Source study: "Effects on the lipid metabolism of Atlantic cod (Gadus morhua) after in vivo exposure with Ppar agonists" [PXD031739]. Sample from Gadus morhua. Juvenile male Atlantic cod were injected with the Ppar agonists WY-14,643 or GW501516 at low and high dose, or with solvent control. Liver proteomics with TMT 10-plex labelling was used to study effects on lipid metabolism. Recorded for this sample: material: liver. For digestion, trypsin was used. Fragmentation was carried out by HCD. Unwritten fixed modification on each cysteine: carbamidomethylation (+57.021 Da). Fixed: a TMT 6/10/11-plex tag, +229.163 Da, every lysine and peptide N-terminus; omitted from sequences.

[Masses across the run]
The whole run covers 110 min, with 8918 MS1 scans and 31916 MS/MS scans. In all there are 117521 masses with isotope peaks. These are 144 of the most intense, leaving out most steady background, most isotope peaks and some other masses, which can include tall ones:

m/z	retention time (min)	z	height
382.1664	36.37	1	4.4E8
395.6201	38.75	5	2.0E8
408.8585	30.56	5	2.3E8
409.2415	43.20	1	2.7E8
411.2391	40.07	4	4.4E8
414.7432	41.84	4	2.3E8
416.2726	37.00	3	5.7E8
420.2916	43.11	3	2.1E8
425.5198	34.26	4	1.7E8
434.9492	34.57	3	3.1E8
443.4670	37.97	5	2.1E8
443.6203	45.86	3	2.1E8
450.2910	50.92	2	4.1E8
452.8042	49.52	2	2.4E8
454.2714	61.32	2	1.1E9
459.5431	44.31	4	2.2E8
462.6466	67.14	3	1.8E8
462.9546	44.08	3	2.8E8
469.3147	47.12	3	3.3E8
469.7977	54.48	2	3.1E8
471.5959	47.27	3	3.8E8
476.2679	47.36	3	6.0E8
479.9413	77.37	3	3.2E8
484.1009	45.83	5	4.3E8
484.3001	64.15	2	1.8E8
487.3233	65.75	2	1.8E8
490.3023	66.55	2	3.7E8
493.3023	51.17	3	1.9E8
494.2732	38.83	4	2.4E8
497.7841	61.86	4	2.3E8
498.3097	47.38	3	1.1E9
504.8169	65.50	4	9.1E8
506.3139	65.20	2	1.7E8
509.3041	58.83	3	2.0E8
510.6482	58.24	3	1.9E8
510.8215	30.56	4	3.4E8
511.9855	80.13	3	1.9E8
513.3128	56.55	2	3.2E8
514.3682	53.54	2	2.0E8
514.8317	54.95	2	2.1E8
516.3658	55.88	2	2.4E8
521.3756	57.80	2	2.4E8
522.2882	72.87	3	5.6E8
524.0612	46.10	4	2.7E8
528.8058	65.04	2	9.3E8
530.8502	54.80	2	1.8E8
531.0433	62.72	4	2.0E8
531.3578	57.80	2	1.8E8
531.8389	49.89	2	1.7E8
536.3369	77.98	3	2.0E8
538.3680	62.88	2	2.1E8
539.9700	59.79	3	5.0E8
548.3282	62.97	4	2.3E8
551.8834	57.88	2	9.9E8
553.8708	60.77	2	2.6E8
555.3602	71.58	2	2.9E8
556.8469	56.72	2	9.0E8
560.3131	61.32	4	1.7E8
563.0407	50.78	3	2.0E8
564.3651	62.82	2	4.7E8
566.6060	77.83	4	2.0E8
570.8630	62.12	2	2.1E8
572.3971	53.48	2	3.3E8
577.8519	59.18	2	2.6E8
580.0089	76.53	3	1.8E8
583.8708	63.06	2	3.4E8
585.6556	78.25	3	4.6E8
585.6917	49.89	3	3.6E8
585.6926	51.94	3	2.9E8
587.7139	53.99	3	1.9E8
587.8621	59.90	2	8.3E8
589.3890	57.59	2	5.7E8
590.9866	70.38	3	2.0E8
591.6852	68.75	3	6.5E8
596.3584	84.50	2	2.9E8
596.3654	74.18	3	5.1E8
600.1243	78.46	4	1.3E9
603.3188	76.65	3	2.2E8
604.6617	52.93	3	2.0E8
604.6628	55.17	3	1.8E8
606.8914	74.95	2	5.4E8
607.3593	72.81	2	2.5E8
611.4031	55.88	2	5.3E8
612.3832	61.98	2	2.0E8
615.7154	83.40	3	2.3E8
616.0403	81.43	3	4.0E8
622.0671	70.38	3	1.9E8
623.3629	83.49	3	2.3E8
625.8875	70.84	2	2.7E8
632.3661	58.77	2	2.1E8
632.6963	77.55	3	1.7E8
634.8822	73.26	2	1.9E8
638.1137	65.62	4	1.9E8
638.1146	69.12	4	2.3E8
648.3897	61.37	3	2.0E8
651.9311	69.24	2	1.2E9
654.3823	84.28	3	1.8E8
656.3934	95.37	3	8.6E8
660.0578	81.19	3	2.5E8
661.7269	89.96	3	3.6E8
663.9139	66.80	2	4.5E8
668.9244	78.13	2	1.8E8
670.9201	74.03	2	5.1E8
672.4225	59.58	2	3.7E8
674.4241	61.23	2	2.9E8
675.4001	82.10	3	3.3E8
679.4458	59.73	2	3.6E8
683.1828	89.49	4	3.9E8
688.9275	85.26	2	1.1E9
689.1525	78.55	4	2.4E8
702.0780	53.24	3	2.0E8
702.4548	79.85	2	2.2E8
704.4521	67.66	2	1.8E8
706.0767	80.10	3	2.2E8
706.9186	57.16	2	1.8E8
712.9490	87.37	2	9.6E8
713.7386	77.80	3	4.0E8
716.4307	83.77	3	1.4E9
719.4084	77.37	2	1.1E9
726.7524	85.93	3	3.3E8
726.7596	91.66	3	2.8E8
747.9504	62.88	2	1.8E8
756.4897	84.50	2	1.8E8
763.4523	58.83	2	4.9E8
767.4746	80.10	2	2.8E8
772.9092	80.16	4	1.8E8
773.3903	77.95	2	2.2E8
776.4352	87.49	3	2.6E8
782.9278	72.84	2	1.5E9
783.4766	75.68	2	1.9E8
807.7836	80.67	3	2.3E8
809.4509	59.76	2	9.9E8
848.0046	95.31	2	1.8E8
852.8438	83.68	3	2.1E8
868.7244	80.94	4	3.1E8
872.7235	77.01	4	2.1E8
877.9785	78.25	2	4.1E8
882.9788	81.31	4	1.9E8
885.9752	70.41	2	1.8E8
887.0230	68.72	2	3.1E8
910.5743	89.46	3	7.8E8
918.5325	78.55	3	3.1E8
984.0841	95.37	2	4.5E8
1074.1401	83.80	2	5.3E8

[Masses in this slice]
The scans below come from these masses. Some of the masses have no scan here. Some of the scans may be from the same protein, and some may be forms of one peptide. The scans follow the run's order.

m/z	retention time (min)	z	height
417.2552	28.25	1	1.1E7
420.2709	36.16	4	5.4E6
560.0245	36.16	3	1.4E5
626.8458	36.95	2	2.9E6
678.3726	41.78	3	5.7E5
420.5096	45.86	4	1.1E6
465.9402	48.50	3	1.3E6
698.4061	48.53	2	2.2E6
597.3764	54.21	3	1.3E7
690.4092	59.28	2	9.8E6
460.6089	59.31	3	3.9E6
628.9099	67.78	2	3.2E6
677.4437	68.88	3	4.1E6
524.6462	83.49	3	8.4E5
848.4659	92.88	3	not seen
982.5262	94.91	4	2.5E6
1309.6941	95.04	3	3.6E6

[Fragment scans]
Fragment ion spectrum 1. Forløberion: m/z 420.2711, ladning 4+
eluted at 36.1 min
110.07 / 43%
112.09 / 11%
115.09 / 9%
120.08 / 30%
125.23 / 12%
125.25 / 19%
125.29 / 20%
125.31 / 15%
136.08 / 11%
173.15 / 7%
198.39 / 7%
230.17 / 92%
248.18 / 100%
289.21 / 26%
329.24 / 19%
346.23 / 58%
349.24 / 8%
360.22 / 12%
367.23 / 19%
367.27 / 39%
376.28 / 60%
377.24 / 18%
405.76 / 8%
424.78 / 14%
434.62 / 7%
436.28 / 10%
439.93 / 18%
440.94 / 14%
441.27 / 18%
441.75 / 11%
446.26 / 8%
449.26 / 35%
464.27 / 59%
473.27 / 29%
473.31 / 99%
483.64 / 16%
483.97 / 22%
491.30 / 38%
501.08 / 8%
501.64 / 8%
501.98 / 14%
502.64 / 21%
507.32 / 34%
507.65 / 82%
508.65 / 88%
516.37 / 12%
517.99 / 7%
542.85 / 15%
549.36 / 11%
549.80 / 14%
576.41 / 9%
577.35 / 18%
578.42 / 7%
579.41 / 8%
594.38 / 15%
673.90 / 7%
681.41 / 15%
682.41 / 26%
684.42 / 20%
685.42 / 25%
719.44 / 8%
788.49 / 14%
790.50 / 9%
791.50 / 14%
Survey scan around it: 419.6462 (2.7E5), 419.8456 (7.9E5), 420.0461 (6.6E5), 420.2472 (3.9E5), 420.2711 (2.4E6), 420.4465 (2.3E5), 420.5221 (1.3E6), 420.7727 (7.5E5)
Fragment ions:
imm R-NH3 112.09
imm F 120.08
intact tag 230.17
a1 349.24
b4^2 367.23
y2^2 367.27
y1 376.28
b1 377.24
y3^2 424.78
y7^3 434.62
a2 436.28
b2-H2O 446.26
b2 464.27
b6^2 473.27
y4^2 473.31
y5-NH3^2 542.85
a3 549.36
b3 577.35
Top hit: FSIRPDKK - almost certain, 98%
Protein: NADH-cytochrome b5 reductase (LOC115550766, A0A8C5FXA4)

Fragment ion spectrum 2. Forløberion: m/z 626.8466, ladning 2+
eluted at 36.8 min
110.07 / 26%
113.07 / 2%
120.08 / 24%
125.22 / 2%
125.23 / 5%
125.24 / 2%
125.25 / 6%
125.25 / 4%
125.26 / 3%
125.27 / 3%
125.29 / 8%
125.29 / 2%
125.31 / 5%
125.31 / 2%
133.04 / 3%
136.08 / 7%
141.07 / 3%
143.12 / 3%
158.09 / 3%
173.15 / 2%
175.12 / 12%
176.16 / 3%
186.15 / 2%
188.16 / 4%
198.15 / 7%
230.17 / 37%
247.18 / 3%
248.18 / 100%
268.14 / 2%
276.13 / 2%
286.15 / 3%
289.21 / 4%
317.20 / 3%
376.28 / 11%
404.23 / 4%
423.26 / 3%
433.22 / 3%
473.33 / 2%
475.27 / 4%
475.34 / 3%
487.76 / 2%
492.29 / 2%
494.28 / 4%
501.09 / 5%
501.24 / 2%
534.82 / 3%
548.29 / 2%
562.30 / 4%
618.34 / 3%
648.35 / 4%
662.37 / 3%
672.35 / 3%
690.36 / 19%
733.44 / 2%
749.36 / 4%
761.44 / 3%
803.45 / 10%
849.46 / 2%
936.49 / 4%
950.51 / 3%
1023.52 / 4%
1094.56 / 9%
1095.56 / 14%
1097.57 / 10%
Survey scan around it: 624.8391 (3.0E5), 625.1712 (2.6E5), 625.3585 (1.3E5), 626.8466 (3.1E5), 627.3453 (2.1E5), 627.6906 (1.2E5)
Fragment ions:
imm F 120.08
y1-NH3 158.09
y1 175.12
intact tag 230.17
y2-NH3 286.15
a1 289.21
b1 317.20
b2 404.23
y3-NH3 433.22
b3 475.27
b4 562.30
a5 662.37
b5-H2O 672.35
b5 690.36
b6 803.45
y7 849.46
y8 936.49
b7 950.51
Top hit: SSASQIFQR - almost certain, 99%
Protein: Pentraxin family member (A0A8C5AWA7)

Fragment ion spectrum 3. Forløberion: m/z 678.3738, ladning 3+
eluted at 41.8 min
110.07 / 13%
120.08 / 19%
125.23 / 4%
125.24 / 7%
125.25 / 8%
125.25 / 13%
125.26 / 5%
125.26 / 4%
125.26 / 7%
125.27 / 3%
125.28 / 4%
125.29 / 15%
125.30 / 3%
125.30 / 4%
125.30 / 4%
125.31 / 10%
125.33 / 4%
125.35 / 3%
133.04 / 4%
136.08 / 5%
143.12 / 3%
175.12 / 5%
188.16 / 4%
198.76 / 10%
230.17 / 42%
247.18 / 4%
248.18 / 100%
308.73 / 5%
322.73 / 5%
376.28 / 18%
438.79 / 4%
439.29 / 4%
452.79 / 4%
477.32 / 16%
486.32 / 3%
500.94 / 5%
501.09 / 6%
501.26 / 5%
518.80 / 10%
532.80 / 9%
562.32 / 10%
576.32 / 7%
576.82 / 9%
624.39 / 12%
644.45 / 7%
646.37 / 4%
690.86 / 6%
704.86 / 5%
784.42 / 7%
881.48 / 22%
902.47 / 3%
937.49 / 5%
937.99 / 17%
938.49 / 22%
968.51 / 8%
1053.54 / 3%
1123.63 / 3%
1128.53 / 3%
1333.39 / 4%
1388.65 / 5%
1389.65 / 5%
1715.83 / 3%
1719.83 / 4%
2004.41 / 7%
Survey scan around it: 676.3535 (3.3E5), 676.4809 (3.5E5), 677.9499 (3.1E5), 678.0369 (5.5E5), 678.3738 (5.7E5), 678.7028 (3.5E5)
Fragment ions:
imm F 120.08
imm C(cam) 133.04
imm Y 136.08
intact tag 230.17
b2^2 322.73
y1 376.28
b4^2 452.79
y2 477.32
b5^2 532.80
b6^2 576.32
b6^2 13C 576.82
y3 624.39
b2 644.45
b8^2 704.86
y4 784.42
y5 881.48
y6 968.51
y7 1128.53
y9 1388.65
y9 13C 1389.65
Top hit: GKPYCSPCFTK as its M+1 isotope - almost certain, 99%
Protein: LIM zinc-binding domain-containing protein (lpxn, A0A8C4ZLV6)

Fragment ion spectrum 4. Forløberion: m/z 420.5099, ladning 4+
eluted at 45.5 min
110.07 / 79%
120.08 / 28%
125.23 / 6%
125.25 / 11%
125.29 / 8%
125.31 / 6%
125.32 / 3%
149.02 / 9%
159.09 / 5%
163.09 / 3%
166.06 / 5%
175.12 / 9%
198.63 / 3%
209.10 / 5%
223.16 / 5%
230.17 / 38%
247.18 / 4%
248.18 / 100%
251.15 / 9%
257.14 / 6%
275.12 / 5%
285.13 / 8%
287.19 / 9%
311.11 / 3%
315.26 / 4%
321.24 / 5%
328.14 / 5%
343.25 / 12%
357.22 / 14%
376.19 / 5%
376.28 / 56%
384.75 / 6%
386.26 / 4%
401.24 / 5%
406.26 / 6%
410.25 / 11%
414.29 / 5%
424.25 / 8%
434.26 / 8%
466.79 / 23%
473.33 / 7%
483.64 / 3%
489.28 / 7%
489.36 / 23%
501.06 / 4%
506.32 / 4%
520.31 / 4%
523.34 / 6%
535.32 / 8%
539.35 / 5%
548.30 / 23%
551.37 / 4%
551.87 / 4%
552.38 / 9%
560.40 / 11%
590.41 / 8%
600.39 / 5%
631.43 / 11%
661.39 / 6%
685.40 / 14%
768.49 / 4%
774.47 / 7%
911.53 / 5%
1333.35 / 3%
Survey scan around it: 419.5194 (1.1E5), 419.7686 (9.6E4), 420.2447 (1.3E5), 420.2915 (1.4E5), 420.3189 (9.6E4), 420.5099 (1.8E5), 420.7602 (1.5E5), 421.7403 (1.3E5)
Fragment ions:
imm H 110.07
imm F 120.08
intact tag 230.17
b1 287.19
y1 376.28
y5^2 384.75
a2 406.26
b2 434.26
y2 489.36
a3 520.31
b3 548.30
y3 560.40
y4 631.43
b4 661.39
y5 768.49
b5 774.47
b6 911.53
Top hit: GFNLLHHAALK - almost certain, 99%
Protein: RING-type E3 ubiquitin transferase (mib2, A0A8C5CHV9)

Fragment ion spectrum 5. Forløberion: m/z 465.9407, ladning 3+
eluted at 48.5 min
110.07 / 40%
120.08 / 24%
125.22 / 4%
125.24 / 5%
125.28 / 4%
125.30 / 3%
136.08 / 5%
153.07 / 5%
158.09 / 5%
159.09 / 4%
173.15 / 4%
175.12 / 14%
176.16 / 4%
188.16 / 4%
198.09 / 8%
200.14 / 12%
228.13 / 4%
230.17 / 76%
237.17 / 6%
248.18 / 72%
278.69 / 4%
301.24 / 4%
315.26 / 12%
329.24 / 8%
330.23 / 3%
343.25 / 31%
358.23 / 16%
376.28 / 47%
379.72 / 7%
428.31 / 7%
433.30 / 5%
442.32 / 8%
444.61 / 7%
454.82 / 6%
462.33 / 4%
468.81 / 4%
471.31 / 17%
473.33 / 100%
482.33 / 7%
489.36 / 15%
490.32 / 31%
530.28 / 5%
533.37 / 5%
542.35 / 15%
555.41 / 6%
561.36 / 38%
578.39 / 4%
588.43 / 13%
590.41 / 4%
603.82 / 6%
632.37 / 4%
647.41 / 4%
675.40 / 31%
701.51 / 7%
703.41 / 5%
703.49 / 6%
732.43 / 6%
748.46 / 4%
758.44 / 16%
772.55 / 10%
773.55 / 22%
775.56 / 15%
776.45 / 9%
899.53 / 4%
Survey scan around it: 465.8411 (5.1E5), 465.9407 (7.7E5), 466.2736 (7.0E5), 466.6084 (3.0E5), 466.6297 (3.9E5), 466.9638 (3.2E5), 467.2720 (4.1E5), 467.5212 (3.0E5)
Fragment ions:
imm F 120.08
intact tag 230.17
y2^2 237.17
a1 315.26
b1 343.25
y1 376.28
p-CH4SO^3 444.61
a2 462.33
y2 473.33
b2 490.32
a3 533.37
b3 561.36
a4 647.41
b4 675.40
a5 748.46
b5-H2O 758.44
b5 776.45
Top hit: LFANTM(ox)PK - almost certain, 99%
Protein: Dimethylglycine dehydrogenase (DMGDH, A0A8C5A398)

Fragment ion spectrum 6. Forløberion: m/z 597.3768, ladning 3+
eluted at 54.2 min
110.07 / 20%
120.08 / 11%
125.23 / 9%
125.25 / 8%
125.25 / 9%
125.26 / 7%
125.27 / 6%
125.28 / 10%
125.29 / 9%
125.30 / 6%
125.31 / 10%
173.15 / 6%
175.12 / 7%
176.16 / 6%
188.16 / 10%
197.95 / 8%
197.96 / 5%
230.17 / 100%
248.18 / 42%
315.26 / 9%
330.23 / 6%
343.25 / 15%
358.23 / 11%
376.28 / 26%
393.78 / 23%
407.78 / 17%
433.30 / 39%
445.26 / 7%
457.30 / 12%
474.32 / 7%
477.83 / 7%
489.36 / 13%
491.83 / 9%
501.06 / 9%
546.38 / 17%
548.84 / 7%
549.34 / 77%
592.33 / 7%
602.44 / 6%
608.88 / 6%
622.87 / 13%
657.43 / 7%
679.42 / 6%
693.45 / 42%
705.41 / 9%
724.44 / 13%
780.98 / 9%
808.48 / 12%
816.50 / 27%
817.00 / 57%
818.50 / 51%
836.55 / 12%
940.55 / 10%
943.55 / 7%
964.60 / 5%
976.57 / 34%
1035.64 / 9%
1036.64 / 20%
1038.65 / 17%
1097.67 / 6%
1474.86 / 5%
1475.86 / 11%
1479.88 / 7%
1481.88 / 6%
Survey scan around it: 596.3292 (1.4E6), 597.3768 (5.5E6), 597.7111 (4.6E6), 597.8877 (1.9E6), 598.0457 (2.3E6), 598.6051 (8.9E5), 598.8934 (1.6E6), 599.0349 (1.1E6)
Fragment ions:
imm F 120.08
intact tag 230.17
a1 315.26
b1 343.25
y1 376.28
b3^2 407.78
y2 433.30
b2 457.30
b5^2 491.83
y3 546.38
b6^2 549.34
b7^2 622.87
b8^2 679.42
y4 693.45
y9^2 724.44
y5 808.48
y7 976.57
b6 1097.67
Top hit: LNKPADFIGK - almost certain, 99%
Protein: Dimethylglycine dehydrogenase (DMGDH, A0A8C5A398)

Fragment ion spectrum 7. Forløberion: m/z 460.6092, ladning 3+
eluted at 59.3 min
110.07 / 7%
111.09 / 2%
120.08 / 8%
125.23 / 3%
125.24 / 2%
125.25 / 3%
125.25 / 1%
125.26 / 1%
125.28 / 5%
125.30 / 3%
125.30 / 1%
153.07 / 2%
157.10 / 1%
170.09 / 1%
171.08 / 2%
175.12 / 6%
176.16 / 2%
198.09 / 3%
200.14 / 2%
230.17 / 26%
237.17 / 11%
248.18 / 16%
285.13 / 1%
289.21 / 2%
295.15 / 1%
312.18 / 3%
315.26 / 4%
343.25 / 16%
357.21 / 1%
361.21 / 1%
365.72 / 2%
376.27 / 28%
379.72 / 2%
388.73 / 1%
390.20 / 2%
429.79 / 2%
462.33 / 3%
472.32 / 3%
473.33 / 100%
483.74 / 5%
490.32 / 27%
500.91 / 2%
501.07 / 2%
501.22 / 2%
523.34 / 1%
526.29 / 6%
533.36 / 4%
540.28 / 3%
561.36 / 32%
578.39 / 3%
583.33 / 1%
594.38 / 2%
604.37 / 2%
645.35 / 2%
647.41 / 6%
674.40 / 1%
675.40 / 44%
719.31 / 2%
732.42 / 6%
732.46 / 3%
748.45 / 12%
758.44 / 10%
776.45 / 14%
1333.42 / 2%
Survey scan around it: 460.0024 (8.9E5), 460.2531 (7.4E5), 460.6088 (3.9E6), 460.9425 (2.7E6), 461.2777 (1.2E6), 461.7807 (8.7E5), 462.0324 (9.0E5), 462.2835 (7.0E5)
Relative to scan 5, the neutral mass is about 15.99 Da lighter. Shared peaks include scan 5's b1, b2, b3, b4, b5, y1, y2 and y2^2.
Fragment ions:
imm F 120.08
intact tag 230.17
y2^2 237.17
a1 315.26
b1 343.25
y1 376.27
a2 462.33
y2 473.33
b2 490.32
a3 533.36
b3 561.36
y3 604.37
a4 647.41
b4 675.40
a5 748.45
b5-H2O 758.44
b5 776.45
Top hit: LFANTMPK - almost certain, 99%
Protein: Dimethylglycine dehydrogenase (DMGDH, A0A8C5A398)

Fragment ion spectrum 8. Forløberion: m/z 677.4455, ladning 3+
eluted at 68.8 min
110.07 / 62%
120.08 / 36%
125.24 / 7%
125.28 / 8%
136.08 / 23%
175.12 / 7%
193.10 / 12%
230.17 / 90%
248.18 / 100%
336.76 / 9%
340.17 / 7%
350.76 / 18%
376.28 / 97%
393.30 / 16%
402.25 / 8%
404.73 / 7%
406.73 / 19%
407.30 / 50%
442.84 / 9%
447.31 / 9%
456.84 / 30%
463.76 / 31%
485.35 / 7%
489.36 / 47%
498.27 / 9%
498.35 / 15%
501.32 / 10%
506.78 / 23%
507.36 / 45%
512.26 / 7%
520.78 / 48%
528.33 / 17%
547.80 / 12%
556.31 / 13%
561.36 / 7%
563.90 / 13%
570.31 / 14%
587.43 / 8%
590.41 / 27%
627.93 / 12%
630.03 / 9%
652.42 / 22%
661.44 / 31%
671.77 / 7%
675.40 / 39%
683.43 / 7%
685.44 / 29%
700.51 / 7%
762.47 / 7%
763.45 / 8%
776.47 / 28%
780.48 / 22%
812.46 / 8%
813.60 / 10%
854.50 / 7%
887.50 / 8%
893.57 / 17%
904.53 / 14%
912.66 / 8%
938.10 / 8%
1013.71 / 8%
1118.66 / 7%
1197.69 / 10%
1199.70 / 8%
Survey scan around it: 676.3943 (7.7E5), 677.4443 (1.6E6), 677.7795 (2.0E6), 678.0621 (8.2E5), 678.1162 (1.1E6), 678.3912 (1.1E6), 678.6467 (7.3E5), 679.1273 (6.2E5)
Fragment ions:
intact tag 230.17
b2^2 350.76
y1 376.28
b3^2 407.30
b4^2 456.84
y2 489.36
b5-H2O^2 498.35
b5^2 507.36
b6^2 563.90
b1 587.43
y3 590.41
b7^2 627.93
y4 661.44
p-NH3^3 671.77
b8^2 685.44
b2 700.51
b10-H2O^2 762.47
y5 776.47
b3 813.60
y6-NH3 887.50
y6 904.53
b4 912.66
b5 1013.71
y8 1118.66
Top hit: KLLVTLQDATIK - almost certain, 99%
Protein: NADH-cytochrome b5 reductase (LOC115550766, A0A8C5FXA4)

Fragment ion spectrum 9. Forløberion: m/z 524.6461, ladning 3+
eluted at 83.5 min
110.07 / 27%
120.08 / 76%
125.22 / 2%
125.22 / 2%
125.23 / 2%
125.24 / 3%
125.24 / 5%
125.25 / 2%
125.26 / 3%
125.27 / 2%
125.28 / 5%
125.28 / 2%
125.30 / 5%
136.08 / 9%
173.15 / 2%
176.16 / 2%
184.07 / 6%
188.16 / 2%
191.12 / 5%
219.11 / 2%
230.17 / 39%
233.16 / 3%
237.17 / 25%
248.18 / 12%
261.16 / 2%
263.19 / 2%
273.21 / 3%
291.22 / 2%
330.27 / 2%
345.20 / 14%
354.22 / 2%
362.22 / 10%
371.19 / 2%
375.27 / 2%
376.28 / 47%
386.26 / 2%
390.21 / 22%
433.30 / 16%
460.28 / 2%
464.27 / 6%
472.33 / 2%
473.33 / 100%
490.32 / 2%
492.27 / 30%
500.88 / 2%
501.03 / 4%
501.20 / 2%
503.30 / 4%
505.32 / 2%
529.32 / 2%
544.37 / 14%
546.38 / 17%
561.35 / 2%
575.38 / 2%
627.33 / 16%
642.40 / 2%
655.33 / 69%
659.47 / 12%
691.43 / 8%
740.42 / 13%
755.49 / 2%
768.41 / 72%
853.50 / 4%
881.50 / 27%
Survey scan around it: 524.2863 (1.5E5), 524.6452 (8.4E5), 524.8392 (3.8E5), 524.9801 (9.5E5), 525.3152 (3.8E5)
Fragment ions:
imm F 120.08
imm Y 136.08
internal-FA-CO 191.12
internal-FA 219.11
intact tag 230.17
internal-LF-CO 233.16
y2^2 237.17
internal-LF 261.16
b1 345.20
y1 376.28
a2 464.27
y2 473.33
b2 492.27
y3 544.37
a3 627.33
b3 655.33
y4 691.43
a4 740.42
b4 768.41
a5 853.50
b5 881.50
Top hit: DFYLLFAPK - almost certain, 99%
Protein: LIM zinc-binding domain-containing protein (lpxn, A0A8C4ZLV6)

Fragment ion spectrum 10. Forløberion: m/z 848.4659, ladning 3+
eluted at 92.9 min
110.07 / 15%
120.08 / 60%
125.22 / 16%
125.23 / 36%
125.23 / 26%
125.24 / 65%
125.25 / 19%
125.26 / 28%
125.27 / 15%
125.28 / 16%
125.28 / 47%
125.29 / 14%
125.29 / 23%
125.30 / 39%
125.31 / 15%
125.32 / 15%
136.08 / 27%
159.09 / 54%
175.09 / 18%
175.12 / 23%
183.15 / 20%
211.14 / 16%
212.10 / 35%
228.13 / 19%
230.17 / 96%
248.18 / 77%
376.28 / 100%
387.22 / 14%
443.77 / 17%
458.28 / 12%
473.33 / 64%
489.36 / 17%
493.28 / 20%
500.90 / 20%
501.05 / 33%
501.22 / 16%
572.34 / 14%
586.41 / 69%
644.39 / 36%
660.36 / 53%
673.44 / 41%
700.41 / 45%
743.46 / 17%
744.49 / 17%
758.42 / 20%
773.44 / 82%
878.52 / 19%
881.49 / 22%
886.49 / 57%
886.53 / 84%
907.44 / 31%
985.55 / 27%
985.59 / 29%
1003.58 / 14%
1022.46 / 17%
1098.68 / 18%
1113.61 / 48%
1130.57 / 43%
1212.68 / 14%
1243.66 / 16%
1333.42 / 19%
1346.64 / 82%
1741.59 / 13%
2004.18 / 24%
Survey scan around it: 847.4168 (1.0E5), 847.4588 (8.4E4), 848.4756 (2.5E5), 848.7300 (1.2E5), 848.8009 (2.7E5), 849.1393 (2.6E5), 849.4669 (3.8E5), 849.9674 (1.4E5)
Fragment ions:
imm F 120.08
y1 175.12
intact tag 230.17
b4 660.36
b5 773.44
b6 886.53
y7 907.44
b7 985.59
y8 1022.46
b8 1098.68
y11 1346.64
Top hit: GIMEILVLVPNIDFTQQNNR - highly likely, 90%
Protein: RING-type E3 ubiquitin transferase (mib2, A0A8C5CHV9)

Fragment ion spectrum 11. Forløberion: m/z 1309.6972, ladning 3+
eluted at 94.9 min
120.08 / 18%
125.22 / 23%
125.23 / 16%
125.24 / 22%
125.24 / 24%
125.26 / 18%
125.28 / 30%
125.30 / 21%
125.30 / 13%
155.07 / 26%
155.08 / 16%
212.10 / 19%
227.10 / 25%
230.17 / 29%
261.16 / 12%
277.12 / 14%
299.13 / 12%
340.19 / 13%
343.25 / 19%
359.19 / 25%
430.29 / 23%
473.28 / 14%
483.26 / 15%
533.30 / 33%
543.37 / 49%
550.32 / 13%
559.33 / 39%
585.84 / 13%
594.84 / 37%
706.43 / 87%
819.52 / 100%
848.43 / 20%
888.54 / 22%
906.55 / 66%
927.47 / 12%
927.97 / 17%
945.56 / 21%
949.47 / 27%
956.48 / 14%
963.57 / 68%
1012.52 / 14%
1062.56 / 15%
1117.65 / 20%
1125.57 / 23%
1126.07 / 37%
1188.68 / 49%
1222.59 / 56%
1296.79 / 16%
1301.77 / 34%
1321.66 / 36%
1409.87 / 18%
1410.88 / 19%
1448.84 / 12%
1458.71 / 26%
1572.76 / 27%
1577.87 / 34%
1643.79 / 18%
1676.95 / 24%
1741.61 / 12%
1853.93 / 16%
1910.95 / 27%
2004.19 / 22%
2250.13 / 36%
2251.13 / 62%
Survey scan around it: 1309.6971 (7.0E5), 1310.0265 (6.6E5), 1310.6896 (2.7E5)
Fragment ions:
imm F 120.08
internal-GP 155.08
internal-GPG 212.10
internal-PE 227.10
intact tag 230.17
internal-LF 261.16
internal-FE 277.12
internal-SGPG 299.13
internal-PEL 340.19
b1 343.25
internal-SLTG 359.19
b2 430.29
y5 533.30
b3 543.37
b4 706.43
b5 819.52
y7 848.43
b6-H2O 888.54
b6 906.55
y16^2 927.47
y16^2 13C 927.97
b7-H2O 945.56
y8 949.47
b7 963.57
y18^2 1012.52
y9 1062.56
b9 1117.65
y20^2 1125.57
y20^2 13C 1126.07
b10 1188.68
y10 1222.59
b11 1301.77
y11 1321.66
b12 1448.84
y12 1458.71
y13 1572.76
b13 1577.87
y14 1643.79
b14 1676.95
y16 1853.93
y17 1910.95
y20 2250.13
y20 13C 2251.13
Top hit: LSLYLSGPGALFEVPELGPLANHVCLTWESLTGR as its M+1 isotope - almost certain, 99%
Protein: Pentraxin family member (A0A8C5AWA7)

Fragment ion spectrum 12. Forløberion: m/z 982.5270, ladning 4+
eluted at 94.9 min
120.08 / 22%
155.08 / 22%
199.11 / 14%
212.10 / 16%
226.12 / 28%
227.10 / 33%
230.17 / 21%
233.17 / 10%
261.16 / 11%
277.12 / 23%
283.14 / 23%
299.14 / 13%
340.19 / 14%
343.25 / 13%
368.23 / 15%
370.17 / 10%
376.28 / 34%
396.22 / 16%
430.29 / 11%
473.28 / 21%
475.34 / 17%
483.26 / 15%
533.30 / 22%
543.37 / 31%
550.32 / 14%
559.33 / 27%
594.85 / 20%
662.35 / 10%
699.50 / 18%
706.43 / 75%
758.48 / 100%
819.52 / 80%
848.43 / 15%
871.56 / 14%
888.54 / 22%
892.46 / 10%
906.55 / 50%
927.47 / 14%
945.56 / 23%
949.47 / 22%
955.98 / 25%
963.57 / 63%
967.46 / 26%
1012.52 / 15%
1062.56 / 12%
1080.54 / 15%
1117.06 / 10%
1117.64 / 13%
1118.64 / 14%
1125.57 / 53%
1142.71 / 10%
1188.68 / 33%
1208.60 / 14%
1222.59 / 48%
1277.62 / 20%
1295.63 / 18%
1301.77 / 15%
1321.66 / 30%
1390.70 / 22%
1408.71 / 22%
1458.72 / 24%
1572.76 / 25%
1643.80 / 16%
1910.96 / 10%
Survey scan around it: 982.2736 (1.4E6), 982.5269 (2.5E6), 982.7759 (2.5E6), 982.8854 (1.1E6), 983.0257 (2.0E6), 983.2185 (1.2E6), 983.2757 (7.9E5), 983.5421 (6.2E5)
Fragment ions:
imm F 120.08
internal-GP 155.08
internal-PE-CO 199.11
internal-GPG 212.10
internal-PGA 226.12
internal-PE 227.10
intact tag 230.17
internal-LF-CO 233.17
internal-LF 261.16
internal-FE 277.12
internal-GPGA 283.14
internal-SGPG 299.14
internal-PEL 340.19
b1 343.25
internal-PLAN 396.22
b2 430.29
y5 533.30
b3 543.37
y6 662.35
b4 706.43
b5 819.52
y7 848.43
b6-H2O 888.54
b6 906.55
y16^2 927.47
b7-H2O 945.56
y8 949.47
y17^2 955.98
b7 963.57
y18^2 1012.52
y9 1062.56
y20-NH3^2 1117.06
b9 1117.64
y20^2 1125.57
b10 1188.68
y10 1222.59
b11 1301.77
y11 1321.66
y12 1458.72
y13 1572.76
y14 1643.80
y17 1910.96
Top hit: LSLYLSGPGALFEVPELGPLANHVCLTWESLTGR as its M+1 isotope - almost certain, 99%
Protein: Pentraxin family member (A0A8C5AWA7)

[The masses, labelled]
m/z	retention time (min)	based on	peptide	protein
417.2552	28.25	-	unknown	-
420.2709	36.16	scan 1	FSIRPDKK	NADH-cytochrome b5 reductase (A0A8C5FXA4)
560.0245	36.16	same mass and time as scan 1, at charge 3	FSIRPDKK	NADH-cytochrome b5 reductase (A0A8C5FXA4)
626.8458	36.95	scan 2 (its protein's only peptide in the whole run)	SSASQIFQR	Pentraxin family member (A0A8C5AWA7) (rests on one peptide)
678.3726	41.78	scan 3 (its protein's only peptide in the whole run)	GKPYCSPCFTK as its M+1 isotope	lpxn (rests on one peptide)
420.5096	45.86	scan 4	GFNLLHHAALK	mib2
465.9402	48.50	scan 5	LFANTM(ox)PK	DMGDH
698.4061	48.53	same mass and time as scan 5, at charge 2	LFANTM(ox)PK	DMGDH
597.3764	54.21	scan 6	LNKPADFIGK	DMGDH
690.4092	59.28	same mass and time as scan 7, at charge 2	LFANTMPK	DMGDH
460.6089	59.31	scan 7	LFANTMPK	DMGDH
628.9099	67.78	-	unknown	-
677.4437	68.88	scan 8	KLLVTLQDATIK	NADH-cytochrome b5 reductase (A0A8C5FXA4)
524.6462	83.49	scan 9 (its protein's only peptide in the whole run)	DFYLLFAPK	lpxn (rests on one peptide)
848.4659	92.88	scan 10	GIMEILVLVPNIDFTQQNNR	mib2
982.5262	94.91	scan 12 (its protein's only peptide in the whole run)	LSLYLSGPGALFEVPELGPLANHVCLTWESLTGR as its M+1 isotope	Pentraxin family member (A0A8C5AWA7) (rests on one peptide)
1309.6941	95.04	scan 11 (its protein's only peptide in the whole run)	LSLYLSGPGALFEVPELGPLANHVCLTWESLTGR as its M+1 isotope	Pentraxin family member (A0A8C5AWA7) (rests on one peptide)

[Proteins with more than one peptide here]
- Scans 1 and 8: 2 peptides of NADH-cytochrome b5 reductase (LOC115550766, A0A8C5FXA4). These scans cover residues 38-49 and 164-171 of its 308 residues.
- Scans 2, 11 and 12: 2 peptides of Pentraxin family member (A0A8C5AWA7). These scans cover residues 87-120 and 129-137 of its 219 residues.
- Scans 3 and 9: 2 peptides of LIM zinc-binding domain-containing protein (lpxn, A0A8C4ZLV6). These scans cover residues 238-246 and 349-359 of its 362 residues.
- Scans 4 and 10: 2 peptides of RING-type E3 ubiquitin transferase (mib2, A0A8C5CHV9). These scans cover residues 627-657 of its 997 residues.
- Scans 5, 6 and 7: 2 peptides of Dimethylglycine dehydrogenase (DMGDH, A0A8C5A398). These scans cover residues 558-565 and 752-761 of its 869 residues.